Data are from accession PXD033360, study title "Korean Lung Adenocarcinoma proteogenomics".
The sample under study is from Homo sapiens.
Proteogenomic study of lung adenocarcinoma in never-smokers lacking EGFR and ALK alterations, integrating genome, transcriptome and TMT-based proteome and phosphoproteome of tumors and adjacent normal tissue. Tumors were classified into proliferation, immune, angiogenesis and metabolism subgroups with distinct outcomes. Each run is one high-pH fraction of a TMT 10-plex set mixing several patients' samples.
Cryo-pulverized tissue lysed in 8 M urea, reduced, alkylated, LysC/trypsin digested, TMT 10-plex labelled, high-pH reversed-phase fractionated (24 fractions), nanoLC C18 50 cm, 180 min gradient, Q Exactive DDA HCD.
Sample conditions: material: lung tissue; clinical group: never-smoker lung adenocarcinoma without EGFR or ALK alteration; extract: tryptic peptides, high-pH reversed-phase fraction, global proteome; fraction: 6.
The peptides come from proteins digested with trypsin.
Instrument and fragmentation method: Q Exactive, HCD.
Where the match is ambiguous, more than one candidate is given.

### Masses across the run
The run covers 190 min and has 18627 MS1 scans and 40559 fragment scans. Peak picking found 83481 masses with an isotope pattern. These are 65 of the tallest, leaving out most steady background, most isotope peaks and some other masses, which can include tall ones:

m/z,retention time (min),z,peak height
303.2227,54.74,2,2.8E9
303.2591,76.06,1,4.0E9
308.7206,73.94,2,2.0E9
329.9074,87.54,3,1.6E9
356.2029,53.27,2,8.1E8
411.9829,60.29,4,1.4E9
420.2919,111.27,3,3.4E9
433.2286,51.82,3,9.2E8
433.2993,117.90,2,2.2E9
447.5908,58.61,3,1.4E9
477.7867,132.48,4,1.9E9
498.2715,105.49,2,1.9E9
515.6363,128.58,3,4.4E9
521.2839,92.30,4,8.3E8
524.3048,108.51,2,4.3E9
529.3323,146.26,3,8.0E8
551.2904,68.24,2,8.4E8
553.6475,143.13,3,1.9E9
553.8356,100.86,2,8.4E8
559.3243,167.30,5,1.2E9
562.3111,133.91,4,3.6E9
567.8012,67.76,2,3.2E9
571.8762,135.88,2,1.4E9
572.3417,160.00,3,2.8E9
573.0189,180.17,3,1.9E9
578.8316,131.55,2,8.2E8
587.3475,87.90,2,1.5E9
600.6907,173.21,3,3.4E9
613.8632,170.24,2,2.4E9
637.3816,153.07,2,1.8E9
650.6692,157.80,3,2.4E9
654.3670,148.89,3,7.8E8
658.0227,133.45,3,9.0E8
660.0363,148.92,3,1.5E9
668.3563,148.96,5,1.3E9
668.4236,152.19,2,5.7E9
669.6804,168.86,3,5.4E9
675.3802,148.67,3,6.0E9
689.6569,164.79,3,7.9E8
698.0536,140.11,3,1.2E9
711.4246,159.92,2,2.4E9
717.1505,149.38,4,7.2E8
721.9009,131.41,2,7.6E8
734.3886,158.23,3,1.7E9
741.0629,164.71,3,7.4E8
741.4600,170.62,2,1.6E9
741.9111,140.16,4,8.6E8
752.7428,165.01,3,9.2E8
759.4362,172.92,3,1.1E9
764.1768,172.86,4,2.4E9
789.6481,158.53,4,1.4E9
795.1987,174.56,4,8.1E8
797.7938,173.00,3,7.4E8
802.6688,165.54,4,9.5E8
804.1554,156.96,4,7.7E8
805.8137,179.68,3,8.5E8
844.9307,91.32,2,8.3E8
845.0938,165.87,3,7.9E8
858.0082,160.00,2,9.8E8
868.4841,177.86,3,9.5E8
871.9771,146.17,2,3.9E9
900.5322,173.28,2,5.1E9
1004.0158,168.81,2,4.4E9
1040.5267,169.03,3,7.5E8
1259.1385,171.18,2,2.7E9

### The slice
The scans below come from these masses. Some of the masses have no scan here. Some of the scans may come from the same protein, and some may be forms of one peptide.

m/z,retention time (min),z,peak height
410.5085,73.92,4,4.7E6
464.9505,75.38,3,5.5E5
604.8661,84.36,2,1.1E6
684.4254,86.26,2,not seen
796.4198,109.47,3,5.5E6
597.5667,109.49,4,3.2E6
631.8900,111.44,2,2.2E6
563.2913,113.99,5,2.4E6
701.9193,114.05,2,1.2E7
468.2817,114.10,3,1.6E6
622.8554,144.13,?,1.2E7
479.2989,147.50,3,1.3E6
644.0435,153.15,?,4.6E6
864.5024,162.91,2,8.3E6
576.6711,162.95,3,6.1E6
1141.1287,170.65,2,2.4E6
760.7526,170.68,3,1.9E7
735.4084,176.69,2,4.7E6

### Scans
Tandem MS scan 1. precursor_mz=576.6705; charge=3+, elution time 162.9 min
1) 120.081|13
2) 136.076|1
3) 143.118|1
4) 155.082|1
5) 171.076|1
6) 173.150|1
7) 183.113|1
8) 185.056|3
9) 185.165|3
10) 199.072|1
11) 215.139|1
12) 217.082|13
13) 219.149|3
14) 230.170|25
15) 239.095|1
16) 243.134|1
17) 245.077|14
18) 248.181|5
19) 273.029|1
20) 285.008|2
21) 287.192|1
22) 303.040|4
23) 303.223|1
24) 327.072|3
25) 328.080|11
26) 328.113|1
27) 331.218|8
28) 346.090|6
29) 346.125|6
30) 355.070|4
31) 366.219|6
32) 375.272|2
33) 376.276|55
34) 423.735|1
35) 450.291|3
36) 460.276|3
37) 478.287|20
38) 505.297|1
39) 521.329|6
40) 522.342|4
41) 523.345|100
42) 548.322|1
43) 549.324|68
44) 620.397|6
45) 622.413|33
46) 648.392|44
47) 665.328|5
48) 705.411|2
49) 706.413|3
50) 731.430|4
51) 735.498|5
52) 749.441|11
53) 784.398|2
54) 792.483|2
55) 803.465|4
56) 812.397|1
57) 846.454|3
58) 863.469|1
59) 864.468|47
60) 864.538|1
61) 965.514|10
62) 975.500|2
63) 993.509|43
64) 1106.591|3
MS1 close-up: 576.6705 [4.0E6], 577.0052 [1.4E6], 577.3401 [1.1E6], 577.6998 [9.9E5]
Ion assignments:
523.345,y2
549.324,b3
376.276,y1
864.468,b6
648.392,b4
993.509,b7
622.413,y3
230.170,tag ion
478.287,b2
245.077,internal DE
217.082,internal TD
120.081,imm. F
749.441,b5
965.514,a7
331.218,b1
521.329,a3
620.397,a4
346.125,internal TDE
735.498,y4
731.430,b5-H2O
1106.591,b8
846.454,b6-H2O
450.291,a2
460.276,b2-H2O
975.500,b7-H2O
864.538,y5
199.072,internal TD-H2O
243.134,internal EL
328.113,internal TDE-H2O
215.139,internal EL-CO
303.223,a1
Candidate peptides:
- [TMT6plex]-TFAVTDELVFK[TMT6plex] 0.99

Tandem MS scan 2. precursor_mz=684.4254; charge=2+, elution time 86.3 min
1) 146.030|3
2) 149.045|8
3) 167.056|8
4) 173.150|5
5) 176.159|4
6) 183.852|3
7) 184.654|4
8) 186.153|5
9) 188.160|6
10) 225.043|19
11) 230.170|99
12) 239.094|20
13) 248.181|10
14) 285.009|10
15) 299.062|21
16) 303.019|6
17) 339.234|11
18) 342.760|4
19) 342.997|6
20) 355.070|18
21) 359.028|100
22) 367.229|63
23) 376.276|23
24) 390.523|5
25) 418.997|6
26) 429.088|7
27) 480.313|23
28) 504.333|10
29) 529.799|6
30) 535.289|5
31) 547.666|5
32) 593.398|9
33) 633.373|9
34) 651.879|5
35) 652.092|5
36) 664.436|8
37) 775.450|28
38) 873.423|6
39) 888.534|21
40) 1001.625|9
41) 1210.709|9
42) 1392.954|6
Ion assignments:
230.170,tag ion
367.229,b1
775.450,y5
480.313,b2
376.276,y1
888.534,y6
339.234,a1
504.333,y2
633.373,y3
593.398,b3
1001.625,y7
664.436,b4
Candidate peptides:
- [TMT6plex]-HILAAEQK[TMT6plex] 0.99

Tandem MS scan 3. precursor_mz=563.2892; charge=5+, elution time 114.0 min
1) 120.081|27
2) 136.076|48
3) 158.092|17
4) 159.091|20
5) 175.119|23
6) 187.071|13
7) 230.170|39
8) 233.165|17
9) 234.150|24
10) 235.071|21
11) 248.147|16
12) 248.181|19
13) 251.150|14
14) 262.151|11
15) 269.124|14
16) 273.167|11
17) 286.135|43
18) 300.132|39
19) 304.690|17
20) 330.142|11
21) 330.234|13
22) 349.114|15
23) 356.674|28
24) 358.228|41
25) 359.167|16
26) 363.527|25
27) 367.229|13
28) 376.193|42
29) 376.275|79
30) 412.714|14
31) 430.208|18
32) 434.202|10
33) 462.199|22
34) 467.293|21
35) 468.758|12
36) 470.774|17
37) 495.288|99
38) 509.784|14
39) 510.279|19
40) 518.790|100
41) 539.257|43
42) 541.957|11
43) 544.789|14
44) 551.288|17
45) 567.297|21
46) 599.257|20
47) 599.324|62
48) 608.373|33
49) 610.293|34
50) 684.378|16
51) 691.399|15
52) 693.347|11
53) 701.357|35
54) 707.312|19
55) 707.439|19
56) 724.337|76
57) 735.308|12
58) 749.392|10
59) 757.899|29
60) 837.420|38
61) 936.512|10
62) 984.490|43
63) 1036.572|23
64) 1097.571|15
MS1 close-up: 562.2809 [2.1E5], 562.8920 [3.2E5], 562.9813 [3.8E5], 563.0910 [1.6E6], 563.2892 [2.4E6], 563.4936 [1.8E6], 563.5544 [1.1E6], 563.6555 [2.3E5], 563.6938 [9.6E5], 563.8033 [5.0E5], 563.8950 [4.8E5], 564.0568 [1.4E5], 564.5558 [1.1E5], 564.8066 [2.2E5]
Ion assignments:
495.288,b2
724.337,y6
136.076,imm. Y
539.257,y4
984.490,y8
376.193,y3
358.228,b1
230.170,tag ion
837.420,y7
610.293,y5
608.373,b3
120.081,imm. F
175.119,y1
467.293,a2
707.312,y6-NH3
707.439,b4
304.690,b3++
158.092,y1-NH3
248.147,b2++
359.167,y3-NH3
1097.571,y9
269.124,internal NPG
251.150,internal HI
330.234,a1
468.758,b6++
262.151,y2
936.512,b6
Candidate peptides:
- [TMT6plex]-QHIVNDM[Oxidation]NPGNLHLFINAYNSR 0.98

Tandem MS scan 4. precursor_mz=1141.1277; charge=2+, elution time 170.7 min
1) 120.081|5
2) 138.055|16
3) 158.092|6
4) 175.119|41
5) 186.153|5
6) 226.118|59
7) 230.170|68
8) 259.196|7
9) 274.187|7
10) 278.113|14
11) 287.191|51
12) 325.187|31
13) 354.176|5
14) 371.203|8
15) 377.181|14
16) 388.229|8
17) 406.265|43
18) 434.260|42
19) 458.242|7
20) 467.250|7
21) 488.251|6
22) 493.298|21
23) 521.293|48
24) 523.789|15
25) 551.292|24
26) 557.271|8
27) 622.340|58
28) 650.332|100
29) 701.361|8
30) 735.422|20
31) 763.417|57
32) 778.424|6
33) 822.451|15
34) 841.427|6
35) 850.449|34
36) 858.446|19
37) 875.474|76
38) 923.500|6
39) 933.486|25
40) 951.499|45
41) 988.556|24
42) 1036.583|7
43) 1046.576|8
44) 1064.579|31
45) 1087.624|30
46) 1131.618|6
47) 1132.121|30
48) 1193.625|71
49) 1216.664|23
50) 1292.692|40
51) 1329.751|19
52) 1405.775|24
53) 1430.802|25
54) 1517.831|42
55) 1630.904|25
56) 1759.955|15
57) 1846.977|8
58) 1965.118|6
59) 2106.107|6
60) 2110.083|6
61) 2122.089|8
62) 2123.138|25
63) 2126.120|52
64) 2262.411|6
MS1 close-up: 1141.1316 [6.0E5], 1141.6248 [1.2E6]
Ion assignments:
650.332,b4
875.474,y7
1193.625,b9
230.170,tag ion
226.118,internal PQ
622.340,a4
763.417,b5
287.191,b1
521.293,b3
951.499,b7
406.265,a2
434.260,b2
1517.831,y13
175.119,y1
1292.692,b10
850.449,b6
1064.579,b8
325.187,internal PQV
1087.624,y9
1132.121,precursor-NH3++
1430.802,y12
933.486,b7-H2O
551.292,y4
1405.775,b11
988.556,y8
1216.664,y10
493.298,a3
735.422,a5
858.446,y7-NH3
1329.751,y11
1759.955,y15
822.451,a6
278.113,internal YN
377.181,internal VYN
371.203,y3-NH3
388.229,y3
1846.977,y16
701.361,internal PQVYNV
1046.576,b8-H2O
259.196,a1
274.187,y2
1036.583,a8
778.424,y6
923.500,a7
1131.618,precursor-H2O++
488.251,internal PQVY
158.092,y1-NH3
120.081,imm. F
Candidate peptides:
- [TMT6plex]-GFSELSTLEVLPQVYNVR at M+1 0.99

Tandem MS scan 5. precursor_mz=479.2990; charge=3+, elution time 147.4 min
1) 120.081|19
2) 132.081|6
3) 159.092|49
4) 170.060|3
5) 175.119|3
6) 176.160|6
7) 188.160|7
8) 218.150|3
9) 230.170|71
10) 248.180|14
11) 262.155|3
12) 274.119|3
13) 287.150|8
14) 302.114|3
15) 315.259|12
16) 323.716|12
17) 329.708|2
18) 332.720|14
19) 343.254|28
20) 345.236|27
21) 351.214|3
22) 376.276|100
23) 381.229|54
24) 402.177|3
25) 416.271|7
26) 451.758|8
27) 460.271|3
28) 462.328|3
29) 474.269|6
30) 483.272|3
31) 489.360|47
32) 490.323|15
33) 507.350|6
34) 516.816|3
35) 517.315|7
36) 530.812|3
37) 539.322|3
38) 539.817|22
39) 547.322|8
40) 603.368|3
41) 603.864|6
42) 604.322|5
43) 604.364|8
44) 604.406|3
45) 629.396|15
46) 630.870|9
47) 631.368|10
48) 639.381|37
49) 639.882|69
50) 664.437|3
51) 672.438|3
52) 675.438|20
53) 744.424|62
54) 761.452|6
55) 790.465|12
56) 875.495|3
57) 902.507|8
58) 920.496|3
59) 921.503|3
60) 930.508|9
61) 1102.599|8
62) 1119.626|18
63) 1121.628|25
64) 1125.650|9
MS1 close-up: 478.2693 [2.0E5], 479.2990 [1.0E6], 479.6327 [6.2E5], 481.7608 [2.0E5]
Ion assignments:
376.276,y1
230.170,tag ion
744.424,b4-NH3
381.229,b4++
159.092,imm. W
489.360,y2
343.254,b1
675.438,y3
120.081,imm. F
629.396,b3-NH3
490.323,b2
323.716,b3++
315.259,a1
790.465,y4
930.508,b5-NH3
547.322,y6++
761.452,b4
474.269,b5++
462.328,a2
302.114,internal DW
530.812,b6++
274.119,internal DW-CO
329.708,y3-NH3++
Candidate peptides:
- [TMT6plex]-LFRDWIK[TMT6plex] 0.99

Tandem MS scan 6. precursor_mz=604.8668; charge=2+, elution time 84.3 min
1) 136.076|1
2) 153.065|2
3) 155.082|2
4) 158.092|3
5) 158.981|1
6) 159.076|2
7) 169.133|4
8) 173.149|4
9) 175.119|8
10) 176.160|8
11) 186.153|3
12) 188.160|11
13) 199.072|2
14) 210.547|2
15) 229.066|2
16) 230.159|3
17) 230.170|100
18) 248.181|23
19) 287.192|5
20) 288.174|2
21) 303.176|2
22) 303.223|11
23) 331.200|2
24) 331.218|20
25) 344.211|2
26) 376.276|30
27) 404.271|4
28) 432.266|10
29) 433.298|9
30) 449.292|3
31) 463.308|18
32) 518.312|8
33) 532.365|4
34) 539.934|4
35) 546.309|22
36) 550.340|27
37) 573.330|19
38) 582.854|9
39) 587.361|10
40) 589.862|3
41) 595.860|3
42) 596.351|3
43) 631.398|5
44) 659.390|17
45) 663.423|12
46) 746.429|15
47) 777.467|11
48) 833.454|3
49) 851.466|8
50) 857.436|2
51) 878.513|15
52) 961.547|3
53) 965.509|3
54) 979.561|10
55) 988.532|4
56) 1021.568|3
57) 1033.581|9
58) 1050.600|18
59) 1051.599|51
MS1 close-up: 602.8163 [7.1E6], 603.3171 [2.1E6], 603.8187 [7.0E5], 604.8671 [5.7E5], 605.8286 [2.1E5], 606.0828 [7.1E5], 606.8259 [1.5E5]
Ion assignments:
230.170,tag ion
376.276,y1
550.340,y3
546.309,b3
331.218,b1
463.308,y2
659.390,b4
878.513,y6
746.429,b5
663.423,y4
303.223,a1
777.467,y5
432.266,b2
518.312,a3
631.398,a4
404.271,a2
595.860,precursor-H2O++
596.351,precursor-NH3++
833.454,b6
Candidate peptides:
- [TMT6plex]-TTNLSSK[TMT6plex] 0.99

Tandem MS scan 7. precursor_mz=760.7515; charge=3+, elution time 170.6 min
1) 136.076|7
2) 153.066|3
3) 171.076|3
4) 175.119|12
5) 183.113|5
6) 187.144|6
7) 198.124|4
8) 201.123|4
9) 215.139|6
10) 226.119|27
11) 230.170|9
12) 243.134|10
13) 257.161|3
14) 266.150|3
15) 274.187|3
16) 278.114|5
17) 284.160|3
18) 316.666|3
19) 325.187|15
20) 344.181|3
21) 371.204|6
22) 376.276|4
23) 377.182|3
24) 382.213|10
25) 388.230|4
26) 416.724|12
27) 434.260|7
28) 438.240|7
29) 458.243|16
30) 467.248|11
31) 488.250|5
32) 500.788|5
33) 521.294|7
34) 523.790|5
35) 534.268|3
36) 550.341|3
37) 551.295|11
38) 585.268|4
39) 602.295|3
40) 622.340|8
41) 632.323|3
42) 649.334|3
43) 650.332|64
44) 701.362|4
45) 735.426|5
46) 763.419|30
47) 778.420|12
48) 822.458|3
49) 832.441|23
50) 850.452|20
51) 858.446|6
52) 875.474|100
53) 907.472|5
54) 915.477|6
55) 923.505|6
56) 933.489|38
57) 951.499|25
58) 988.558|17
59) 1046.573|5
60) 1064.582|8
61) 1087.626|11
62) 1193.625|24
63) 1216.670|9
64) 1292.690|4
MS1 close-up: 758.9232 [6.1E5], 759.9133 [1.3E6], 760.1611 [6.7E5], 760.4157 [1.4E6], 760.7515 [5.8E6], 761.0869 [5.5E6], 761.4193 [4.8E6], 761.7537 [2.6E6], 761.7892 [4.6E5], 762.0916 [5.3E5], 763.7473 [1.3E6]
Ion assignments:
875.474,y7
650.332,b4
933.489,b7-H2O
763.419,b5
226.119,internal PQ
951.499,b7
1193.625,b9
832.441,b6-H2O
850.452,b6
988.558,y8
325.187,internal PQV
175.119,y1
778.420,y6
1087.626,y9
551.295,y4
243.134,internal EL
230.170,tag ion
1216.670,y10
1064.582,b8
622.340,a4
521.294,b3
434.260,b2
136.076,imm. Y
438.240,y7++
187.144,internal TL-CO
923.505,a7
215.139,internal TL
858.446,y7-NH3
371.204,y3-NH3
183.113,internal LS-H2O
278.114,internal YN
1046.573,b8-H2O
735.426,a5
488.250,internal PQVY
198.124,internal PQ-CO
388.230,y3
701.362,internal PQVYNV
1292.690,b10
201.123,internal LS
602.295,internal PQVYN
274.187,y2
377.182,internal VYN
257.161,y2-NH3
822.458,a6
534.268,y4-NH3
632.323,b4-H2O
344.181,internal TLE
Candidate peptides:
- [TMT6plex]-GFSELSTLEVLPQVYNVR 0.99

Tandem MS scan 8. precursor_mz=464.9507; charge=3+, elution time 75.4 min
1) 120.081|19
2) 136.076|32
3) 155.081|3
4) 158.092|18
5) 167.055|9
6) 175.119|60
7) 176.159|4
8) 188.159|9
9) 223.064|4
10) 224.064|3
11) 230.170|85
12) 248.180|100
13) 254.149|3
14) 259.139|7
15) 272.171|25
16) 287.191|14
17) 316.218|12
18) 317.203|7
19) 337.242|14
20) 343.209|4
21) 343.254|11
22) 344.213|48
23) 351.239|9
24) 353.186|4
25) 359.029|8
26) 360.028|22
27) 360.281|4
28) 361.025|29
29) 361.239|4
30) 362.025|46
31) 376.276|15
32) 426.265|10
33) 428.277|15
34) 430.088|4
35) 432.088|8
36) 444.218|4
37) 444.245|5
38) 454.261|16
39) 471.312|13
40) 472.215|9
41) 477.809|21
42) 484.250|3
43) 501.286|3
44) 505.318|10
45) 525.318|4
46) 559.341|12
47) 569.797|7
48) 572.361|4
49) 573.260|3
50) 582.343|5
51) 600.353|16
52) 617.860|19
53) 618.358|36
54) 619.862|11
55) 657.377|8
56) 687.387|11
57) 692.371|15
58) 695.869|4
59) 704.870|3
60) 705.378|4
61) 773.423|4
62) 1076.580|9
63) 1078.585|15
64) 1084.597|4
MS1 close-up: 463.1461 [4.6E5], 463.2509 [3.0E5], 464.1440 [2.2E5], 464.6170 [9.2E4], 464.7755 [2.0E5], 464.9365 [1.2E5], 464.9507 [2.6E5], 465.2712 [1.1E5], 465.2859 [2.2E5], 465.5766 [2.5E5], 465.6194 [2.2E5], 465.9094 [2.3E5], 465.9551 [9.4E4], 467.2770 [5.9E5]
Ion assignments:
230.170,tag ion
175.119,y1
344.213,b1
136.076,imm. Y
477.809,b5++
158.092,y1-NH3
692.371,y6
428.277,b4++
316.218,a1
559.341,b6++
351.239,b2++
259.139,y2-NH3
525.318,y7++
254.149,internal PGV
Candidate peptides:
- [TMT6plex]-NK[TMT6plex]PGVYTR 0.85

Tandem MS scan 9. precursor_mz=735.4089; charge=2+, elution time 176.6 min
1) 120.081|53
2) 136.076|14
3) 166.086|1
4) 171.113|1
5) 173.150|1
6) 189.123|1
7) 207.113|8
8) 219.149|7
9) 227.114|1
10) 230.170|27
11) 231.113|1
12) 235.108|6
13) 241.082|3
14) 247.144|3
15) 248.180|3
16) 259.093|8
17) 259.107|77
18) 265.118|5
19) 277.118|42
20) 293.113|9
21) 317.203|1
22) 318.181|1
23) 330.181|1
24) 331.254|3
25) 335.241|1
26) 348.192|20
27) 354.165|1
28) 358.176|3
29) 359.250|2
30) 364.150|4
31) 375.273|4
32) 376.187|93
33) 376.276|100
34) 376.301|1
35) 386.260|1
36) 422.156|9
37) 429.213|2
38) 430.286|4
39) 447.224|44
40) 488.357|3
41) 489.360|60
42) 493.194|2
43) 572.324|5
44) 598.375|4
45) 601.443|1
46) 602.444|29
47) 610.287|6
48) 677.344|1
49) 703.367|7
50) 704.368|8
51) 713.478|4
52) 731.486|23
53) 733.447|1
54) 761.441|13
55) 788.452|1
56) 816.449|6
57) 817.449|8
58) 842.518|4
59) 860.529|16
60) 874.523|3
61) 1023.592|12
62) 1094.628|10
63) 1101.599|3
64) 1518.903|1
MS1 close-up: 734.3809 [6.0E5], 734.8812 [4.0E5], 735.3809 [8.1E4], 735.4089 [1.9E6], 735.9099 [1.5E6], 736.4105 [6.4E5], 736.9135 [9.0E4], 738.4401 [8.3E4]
Ion assignments:
376.276,y1
376.187,b3
259.107,b2-H2O
489.360,y2
120.081,imm. F
447.224,b4
277.118,b2
602.444,y3
230.170,tag ion
731.486,y4
348.192,a3
860.529,y5
136.076,imm. Y
1023.592,y6
1094.628,y7
293.113,internal YE
422.156,internal YEE
259.093,internal EE
207.113,internal AY-CO
219.149,internal FV-CO
235.108,internal AY
610.287,b5
265.118,internal YE-CO
713.478,y4-H2O
842.518,y5-H2O
364.150,internal AYE
247.144,internal FV
358.176,b3-H2O
241.082,internal EE-H2O
429.213,b4-H2O
493.194,internal AYEE
359.250,y1-NH3
318.181,internal FVA
171.113,internal VA
Candidate peptides:
- [Acetyl]-SFVAYEELIK[TMT6plex] 0.99

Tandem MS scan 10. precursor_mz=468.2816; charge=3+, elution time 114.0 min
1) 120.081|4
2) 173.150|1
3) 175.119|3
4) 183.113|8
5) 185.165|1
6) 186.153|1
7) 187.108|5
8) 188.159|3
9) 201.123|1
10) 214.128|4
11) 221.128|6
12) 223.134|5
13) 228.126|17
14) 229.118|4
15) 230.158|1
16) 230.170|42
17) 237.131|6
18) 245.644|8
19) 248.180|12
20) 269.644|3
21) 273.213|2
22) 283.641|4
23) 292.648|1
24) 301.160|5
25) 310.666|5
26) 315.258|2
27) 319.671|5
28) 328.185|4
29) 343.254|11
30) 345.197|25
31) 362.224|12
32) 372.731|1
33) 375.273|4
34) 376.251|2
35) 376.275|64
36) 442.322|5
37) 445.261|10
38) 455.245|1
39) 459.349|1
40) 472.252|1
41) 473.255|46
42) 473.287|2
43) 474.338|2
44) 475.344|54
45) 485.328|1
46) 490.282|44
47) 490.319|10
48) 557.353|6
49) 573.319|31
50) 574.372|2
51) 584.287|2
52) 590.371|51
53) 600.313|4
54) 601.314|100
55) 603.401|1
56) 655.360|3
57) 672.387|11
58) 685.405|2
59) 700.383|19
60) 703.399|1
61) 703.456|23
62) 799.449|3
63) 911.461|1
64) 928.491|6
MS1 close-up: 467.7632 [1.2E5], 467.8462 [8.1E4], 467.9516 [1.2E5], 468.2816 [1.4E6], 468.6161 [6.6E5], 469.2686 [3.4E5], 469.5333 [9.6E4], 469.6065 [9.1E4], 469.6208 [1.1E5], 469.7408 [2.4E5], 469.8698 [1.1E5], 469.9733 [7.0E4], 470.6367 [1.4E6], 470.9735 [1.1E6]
Ion assignments:
601.314,b3
376.275,y1
475.344,y2
590.371,y3
473.255,b2
230.170,tag ion
573.319,a3
345.197,b1
703.456,y4
700.383,b4
672.387,a4
445.261,a2
928.491,b6
229.118,internal LD
328.185,internal VLD
584.287,b3-NH3
201.123,internal LD-CO
455.245,b2-H2O
911.461,b6-NH3
Candidate peptides:
- [TMT6plex]-DQQVLDVK[TMT6plex] 0.99

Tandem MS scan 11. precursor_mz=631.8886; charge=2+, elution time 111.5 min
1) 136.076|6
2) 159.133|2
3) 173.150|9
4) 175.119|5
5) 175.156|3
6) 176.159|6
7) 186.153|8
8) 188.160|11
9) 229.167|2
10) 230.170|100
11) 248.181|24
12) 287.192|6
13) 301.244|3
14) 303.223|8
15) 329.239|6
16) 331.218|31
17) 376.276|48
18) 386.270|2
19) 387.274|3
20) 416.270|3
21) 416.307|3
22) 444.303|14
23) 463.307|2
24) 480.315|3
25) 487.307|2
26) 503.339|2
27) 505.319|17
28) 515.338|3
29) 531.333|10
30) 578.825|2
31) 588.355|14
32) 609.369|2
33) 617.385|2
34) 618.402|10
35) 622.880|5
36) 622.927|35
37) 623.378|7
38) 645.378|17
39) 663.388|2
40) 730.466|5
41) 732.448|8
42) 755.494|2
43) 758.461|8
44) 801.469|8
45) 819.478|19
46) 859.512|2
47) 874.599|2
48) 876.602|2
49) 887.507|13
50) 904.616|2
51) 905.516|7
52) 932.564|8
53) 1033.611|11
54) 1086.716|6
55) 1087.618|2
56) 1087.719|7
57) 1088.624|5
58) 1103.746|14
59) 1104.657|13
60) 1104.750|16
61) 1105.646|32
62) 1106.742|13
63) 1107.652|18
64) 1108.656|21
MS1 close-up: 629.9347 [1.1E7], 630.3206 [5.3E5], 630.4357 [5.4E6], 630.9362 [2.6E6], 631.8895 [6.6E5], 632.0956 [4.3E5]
Ion assignments:
230.170,tag ion
376.276,y1
331.218,b1
819.478,y5
645.378,b4
505.319,y2
444.303,b2
887.507,b6
618.402,y3
531.333,b3
732.448,y4
303.223,a1
758.461,b5
801.469,y5-H2O
932.564,y6
623.378,precursor-NH3++
730.466,a5
622.880,precursor-H2O++
416.307,a2
859.512,a6
617.385,a4
503.339,a3
487.307,y2-H2O
Candidate peptides:
- [TMT6plex]-TLSNLEK[TMT6plex] 0.99

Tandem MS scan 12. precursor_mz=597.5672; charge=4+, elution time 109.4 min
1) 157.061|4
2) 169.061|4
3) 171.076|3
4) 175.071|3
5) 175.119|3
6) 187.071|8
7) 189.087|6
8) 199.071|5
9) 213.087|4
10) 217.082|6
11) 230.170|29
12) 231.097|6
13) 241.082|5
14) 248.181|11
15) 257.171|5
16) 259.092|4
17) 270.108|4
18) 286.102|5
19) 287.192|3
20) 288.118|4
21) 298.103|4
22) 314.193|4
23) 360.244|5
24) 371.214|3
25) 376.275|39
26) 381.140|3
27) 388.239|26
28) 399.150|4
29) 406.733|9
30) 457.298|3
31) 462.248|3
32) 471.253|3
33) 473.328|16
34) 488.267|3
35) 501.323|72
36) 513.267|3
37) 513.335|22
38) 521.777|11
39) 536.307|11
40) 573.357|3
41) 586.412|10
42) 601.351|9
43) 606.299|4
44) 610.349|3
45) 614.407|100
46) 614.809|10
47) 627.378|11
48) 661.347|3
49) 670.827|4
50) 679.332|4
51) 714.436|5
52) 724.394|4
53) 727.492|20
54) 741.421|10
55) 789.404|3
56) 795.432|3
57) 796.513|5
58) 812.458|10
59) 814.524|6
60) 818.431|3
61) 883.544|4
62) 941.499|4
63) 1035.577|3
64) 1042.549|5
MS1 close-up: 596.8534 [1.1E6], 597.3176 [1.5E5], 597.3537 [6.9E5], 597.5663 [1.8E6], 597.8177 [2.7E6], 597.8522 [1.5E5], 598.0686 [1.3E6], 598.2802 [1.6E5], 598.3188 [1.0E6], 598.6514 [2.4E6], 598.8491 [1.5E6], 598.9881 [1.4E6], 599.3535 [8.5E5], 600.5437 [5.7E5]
Ion assignments:
614.407,b4
501.323,b3
376.275,y1
230.170,tag ion
388.239,b2
513.335,y2
727.492,b5
473.328,a3
521.777,y7++
627.378,y3
812.458,y5
586.412,a4
614.809,y9++
741.421,y4
406.733,y5++
187.071,internal EG
814.524,b6
231.097,internal ET
217.082,internal SE
189.087,internal SE-CO
257.171,y2++
796.513,b6-H2O
1042.549,y7
241.082,internal EE-H2O
199.071,internal SE-H2O
360.244,a2
606.299,y9-NH3++
941.499,y6
270.108,internal GET-H2O
679.332,y10++
213.087,internal ET-H2O
157.061,internal SS-H2O
288.118,internal GET
259.092,internal EE
169.061,internal EG-H2O
883.544,b7-H2O
314.193,y3++
724.394,y4-NH3
287.192,b1
175.071,internal SS
795.432,y5-NH3
462.248,y6-H2O++
610.349,y3-NH3
471.253,y6++
371.214,y4++
513.267,y7-NH3++
Candidate peptides:
- [TMT6plex]-GTILISSEEGETEANNHK[TMT6plex] 0.99

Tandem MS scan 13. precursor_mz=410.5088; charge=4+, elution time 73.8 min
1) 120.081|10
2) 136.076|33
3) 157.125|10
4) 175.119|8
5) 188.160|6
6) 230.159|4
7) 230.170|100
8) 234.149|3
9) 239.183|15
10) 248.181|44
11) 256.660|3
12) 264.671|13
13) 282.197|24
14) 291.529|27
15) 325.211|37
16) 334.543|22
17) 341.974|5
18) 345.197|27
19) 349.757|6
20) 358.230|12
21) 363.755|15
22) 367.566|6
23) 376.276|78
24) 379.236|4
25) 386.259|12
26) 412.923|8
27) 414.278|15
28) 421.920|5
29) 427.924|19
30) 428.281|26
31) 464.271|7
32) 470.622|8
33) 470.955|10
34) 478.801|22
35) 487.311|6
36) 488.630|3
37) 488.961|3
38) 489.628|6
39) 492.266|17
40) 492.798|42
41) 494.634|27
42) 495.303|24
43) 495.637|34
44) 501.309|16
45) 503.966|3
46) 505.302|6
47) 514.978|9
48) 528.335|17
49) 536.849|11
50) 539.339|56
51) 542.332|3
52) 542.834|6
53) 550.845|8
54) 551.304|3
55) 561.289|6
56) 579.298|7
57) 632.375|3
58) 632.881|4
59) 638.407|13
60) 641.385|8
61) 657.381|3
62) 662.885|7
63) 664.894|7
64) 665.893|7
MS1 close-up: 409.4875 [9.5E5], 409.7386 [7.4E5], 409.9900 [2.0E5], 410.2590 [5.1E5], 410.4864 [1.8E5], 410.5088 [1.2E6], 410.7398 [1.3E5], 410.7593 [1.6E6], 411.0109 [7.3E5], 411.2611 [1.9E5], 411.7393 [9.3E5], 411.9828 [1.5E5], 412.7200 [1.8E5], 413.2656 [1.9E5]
Ion assignments:
230.170,tag ion
376.276,y1
539.339,y2
492.798,b4-NH3++
136.076,imm. Y
291.529,b3+++
428.281,b3-NH3++
334.543,b4+++
501.309,b4++
363.755,b2-NH3++
638.407,y3
550.845,b5++
367.566,b5+++
421.920,b6+++
632.881,b6++ 13C
542.332,b5-NH3++
632.375,b6++
Candidate peptides:
- [TMT6plex]-RK[TMT6plex]EEVYK[TMT6plex] 0.90

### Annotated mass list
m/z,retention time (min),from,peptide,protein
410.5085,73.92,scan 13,[TMT6plex]-RK[TMT6plex]EEVYK[TMT6plex],CCDC22
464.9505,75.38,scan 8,[TMT6plex]-NK[TMT6plex]PGVYTR,ST14 (or a close relative)
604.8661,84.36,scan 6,[TMT6plex]-TTNLSSK[TMT6plex],EXOC5
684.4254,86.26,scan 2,[TMT6plex]-HILAAEQK[TMT6plex],EXOC5
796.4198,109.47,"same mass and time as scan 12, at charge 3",[TMT6plex]-GTILISSEEGETEANNHK[TMT6plex],UBA2
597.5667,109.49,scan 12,[TMT6plex]-GTILISSEEGETEANNHK[TMT6plex],UBA2
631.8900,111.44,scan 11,[TMT6plex]-TLSNLEK[TMT6plex],CCDC22
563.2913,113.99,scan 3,[TMT6plex]-QHIVNDM[Oxidation]NPGNLHLFINAYNSR,NDRG1
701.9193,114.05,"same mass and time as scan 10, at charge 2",[TMT6plex]-DQQVLDVK[TMT6plex],UBA2
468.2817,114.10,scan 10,[TMT6plex]-DQQVLDVK[TMT6plex],UBA2
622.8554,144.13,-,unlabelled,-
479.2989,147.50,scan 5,[TMT6plex]-LFRDWIK[TMT6plex],ST14
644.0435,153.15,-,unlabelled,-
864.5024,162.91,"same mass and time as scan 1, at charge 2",[TMT6plex]-TFAVTDELVFK[TMT6plex],CCDC22
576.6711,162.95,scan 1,[TMT6plex]-TFAVTDELVFK[TMT6plex],CCDC22
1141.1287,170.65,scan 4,[TMT6plex]-GFSELSTLEVLPQVYNVR at M+1,TRMT61A
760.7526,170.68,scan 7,[TMT6plex]-GFSELSTLEVLPQVYNVR,TRMT61A
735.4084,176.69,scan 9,[Acetyl]-SFVAYEELIK[TMT6plex],TRMT61A

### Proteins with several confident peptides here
- Scans 1, 11 and 13: 3 peptides of Coiled-coil domain-containing protein 22 (CCDC22, O60826). These scans cover residues 469-475, 535-545 and 599-605 of its 627 residues.
- Scans 2 and 6: 2 peptides of Exocyst complex component 5 (EXOC5, O00471). These scans cover residues 314-320 and 549-556 of its 708 residues.
- Scans 4, 7 and 9: 2 peptides of tRNA (adenine(58)-N(1))-methyltransferase catalytic subunit TRMT61A (TRMT61A, Q96FX7). These scans cover residues 2-11 and 224-241 of its 289 residues.
- Scans 5 and 8: 2 peptides of Suppressor of tumorigenicity 14 protein (ST14, Q9Y5Y6). These scans cover residues 834-841 and 844-850 of its 855 residues. 1 of the peptides could also come from a close relative.
- Scans 10 and 12: 2 peptides of SUMO-activating enzyme subunit 2 (UBA2, Q9UBT2). These scans cover residues 309-316 and 487-504 of its 640 residues.